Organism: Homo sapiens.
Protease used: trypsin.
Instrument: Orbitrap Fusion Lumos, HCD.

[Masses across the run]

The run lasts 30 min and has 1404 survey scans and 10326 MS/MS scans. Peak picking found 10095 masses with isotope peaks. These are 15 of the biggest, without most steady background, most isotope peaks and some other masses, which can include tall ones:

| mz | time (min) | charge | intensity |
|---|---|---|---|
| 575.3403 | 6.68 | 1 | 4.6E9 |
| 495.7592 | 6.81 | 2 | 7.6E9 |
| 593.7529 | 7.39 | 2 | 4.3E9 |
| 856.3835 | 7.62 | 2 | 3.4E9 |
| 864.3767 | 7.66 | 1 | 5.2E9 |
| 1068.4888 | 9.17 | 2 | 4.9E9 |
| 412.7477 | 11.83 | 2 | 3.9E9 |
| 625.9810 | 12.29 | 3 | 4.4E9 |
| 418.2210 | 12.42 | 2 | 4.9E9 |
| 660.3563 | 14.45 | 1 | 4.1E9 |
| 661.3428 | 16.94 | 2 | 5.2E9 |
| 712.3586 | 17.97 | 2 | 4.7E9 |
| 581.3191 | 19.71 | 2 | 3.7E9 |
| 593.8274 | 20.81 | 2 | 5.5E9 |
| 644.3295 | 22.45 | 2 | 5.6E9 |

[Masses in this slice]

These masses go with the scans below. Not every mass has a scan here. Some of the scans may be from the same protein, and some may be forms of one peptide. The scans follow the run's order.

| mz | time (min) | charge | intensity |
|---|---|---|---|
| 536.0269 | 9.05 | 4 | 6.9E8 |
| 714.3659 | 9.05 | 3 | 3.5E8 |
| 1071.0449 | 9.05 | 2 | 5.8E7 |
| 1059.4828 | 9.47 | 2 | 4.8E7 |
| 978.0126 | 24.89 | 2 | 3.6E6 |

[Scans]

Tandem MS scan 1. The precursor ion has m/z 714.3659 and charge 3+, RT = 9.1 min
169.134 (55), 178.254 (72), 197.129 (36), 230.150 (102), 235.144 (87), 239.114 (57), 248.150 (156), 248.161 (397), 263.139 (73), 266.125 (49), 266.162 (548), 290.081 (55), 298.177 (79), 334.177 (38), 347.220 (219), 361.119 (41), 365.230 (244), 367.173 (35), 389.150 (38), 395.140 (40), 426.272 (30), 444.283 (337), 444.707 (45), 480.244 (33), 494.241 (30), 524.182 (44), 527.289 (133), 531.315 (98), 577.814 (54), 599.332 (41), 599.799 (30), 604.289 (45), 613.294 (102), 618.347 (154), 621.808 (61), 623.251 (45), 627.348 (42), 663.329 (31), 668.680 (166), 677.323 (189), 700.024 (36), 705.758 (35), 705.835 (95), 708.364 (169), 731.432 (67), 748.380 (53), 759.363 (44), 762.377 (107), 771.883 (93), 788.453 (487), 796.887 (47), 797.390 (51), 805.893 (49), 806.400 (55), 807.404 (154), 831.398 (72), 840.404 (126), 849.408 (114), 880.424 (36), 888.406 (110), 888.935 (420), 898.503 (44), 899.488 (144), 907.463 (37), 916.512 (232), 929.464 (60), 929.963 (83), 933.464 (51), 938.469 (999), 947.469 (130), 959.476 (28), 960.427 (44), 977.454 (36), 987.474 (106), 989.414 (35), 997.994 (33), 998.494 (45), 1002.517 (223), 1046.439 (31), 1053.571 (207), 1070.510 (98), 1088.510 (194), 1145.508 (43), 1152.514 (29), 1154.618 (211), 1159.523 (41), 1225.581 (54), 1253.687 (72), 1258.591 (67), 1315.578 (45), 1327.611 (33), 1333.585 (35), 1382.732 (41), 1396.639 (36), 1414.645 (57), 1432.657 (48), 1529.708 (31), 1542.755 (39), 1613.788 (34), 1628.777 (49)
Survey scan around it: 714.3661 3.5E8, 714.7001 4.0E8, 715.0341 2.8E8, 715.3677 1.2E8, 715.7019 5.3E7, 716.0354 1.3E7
First choice: HKVYAC(+57.02)EVTHQGLSSPVTK, high, 99%
From: Immunoglobulin kappa light chain (P0DOX7) (or a close relative)
Annotation:
ion	m/z
y2+ +TK	248.161
y4+ +PV	444.283
y5+ +S	531.315
y6+ +S	618.347
y7+ +L	731.432
y8+ +G	788.453
y9+ +Q	916.512
y10+ +H	1053.571
y10++	527.289
y11+ +T	1154.618
y11++	577.814
y12+ +V	1253.687
y12++	627.348
y13+ +E	1382.732
y14+ +C(+57.02)	1542.755
y14++	771.883
y15+ +A	1613.788
y15++	807.404
y16++ +Y	888.935
y17++ +V	938.469
y18++ +K	1002.517
y18+++	668.680
b2+ +HK	266.162
b3+ +V	365.230
b5+ +YA	599.332
b6+ +C(+57.02)	759.363
b7+ +E	888.406
b7++	444.707
b8+ +V	987.474
b8++	494.241
b10+ +TH	1225.581
b10++	613.294
b11++ +Q	677.323
b12++ +G	705.835
b13++ +L	762.377
b14++ +S	805.893
b15++ +S	849.408
b17++ +PV	947.469
b18++ +T	997.994
y2-H2O+	230.150
y4-H2O+	426.272
y9-H2O+	898.503
y9-NH3+	899.488
y16-NH3++	880.424
y17-H2O++	929.464
y17-NH3++	929.963
b2-H2O+	248.150
b3-H2O+	347.220
b9-H2O+	1070.510
b10-H2O++	604.289
b14-H2O++	796.887
b15-H2O++	840.404
a8+	959.476
precursor-H2O+++	708.364
int(PV-CO)	169.134
int(PV)	197.129
int(VY-CO)	235.144
int(TH)	239.114
int(VY)	263.139
int(HQ)	266.125
int(C(+57.02)E)	290.081
int(PVT)	298.177
int(VYA)	334.177
int(AC(+57.02)E)	361.119
int(THQ)	367.173
int(C(+57.02)EV)	389.150
int(YAC(+57.02))	395.140
int(YAC(+57.02)E)	524.182
b14-H2O++ isotope	797.390
b14++ isotope	806.400
b18++ isotope	998.494

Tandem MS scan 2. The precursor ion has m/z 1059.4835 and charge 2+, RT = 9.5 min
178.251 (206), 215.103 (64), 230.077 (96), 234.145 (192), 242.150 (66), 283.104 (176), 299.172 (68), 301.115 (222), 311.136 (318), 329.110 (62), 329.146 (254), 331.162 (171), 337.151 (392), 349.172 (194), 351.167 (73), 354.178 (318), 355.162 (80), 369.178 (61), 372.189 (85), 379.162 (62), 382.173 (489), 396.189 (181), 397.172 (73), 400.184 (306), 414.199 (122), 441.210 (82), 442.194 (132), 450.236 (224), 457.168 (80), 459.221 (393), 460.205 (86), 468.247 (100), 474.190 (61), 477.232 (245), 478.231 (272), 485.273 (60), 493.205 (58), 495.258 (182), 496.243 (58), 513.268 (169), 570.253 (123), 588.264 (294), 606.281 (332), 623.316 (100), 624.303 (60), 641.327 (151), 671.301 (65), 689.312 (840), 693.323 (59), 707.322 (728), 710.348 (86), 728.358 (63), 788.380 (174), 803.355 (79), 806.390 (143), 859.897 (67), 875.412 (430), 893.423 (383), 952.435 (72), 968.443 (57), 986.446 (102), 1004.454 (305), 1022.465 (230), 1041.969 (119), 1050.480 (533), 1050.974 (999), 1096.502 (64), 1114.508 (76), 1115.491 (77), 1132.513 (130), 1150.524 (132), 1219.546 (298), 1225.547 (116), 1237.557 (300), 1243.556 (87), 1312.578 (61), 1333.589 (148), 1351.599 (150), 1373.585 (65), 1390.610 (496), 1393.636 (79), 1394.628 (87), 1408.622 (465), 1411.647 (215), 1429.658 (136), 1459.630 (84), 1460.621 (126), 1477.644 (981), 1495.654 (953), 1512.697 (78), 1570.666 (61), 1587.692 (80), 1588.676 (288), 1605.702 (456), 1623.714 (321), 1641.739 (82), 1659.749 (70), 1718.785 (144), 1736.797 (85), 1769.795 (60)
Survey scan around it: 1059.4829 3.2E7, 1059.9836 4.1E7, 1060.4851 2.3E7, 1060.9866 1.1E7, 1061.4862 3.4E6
First choice: no confident match

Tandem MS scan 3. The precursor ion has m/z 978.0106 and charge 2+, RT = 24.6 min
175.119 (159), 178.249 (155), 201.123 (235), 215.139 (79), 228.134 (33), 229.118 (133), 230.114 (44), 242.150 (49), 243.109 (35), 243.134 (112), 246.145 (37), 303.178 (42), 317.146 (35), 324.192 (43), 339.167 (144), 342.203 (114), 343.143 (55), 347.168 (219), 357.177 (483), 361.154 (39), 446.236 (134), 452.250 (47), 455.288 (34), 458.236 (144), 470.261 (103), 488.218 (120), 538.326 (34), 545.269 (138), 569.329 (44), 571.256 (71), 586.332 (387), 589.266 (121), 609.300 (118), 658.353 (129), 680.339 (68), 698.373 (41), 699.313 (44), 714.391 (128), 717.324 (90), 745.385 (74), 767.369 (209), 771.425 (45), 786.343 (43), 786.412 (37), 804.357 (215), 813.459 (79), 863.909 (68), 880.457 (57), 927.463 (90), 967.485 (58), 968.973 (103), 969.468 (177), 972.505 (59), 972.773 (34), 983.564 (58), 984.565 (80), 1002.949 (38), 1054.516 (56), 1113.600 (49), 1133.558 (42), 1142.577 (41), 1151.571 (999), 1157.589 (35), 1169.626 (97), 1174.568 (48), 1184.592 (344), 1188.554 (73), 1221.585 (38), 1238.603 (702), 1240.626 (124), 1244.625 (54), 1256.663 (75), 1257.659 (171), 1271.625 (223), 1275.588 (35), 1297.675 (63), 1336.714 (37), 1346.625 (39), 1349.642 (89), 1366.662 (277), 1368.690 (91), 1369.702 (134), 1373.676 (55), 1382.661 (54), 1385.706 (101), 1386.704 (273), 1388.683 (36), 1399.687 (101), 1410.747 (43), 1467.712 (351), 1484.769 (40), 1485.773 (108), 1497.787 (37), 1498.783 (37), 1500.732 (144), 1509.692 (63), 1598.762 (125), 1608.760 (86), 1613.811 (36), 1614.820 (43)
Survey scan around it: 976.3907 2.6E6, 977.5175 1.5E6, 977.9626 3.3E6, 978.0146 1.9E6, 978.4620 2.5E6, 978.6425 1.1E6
First choice: unidentified

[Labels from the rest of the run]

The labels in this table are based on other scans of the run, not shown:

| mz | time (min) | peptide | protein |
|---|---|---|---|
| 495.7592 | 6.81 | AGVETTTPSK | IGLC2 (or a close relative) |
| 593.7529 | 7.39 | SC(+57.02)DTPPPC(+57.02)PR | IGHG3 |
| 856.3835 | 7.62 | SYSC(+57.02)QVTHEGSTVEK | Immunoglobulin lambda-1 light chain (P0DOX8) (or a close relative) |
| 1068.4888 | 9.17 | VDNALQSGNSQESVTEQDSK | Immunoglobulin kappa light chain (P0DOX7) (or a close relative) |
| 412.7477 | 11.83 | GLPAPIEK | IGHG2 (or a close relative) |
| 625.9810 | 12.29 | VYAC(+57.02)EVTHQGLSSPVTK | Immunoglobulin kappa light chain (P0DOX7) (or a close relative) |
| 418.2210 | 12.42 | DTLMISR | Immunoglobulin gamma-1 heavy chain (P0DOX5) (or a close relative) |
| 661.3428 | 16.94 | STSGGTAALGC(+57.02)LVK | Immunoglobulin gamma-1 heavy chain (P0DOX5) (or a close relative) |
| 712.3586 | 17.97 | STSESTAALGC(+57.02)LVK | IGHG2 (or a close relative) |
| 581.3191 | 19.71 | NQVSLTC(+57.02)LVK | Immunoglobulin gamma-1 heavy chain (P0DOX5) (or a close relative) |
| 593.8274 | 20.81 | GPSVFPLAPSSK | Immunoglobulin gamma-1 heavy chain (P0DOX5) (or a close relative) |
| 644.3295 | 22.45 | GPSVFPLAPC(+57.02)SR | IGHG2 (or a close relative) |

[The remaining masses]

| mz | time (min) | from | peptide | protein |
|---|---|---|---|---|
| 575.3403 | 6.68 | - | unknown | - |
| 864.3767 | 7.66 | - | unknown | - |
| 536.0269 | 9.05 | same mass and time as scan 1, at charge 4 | HKVYAC(+57.02)EVTHQGLSSPVTK | Immunoglobulin kappa light chain (P0DOX7) (or a close relative) |
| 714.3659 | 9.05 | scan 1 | HKVYAC(+57.02)EVTHQGLSSPVTK | Immunoglobulin kappa light chain (P0DOX7) (or a close relative) |
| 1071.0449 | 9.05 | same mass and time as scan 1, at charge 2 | HKVYAC(+57.02)EVTHQGLSSPVTK | Immunoglobulin kappa light chain (P0DOX7) (or a close relative) |
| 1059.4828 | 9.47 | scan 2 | unknown | - |
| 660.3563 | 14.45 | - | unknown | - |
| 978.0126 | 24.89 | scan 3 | unknown | - |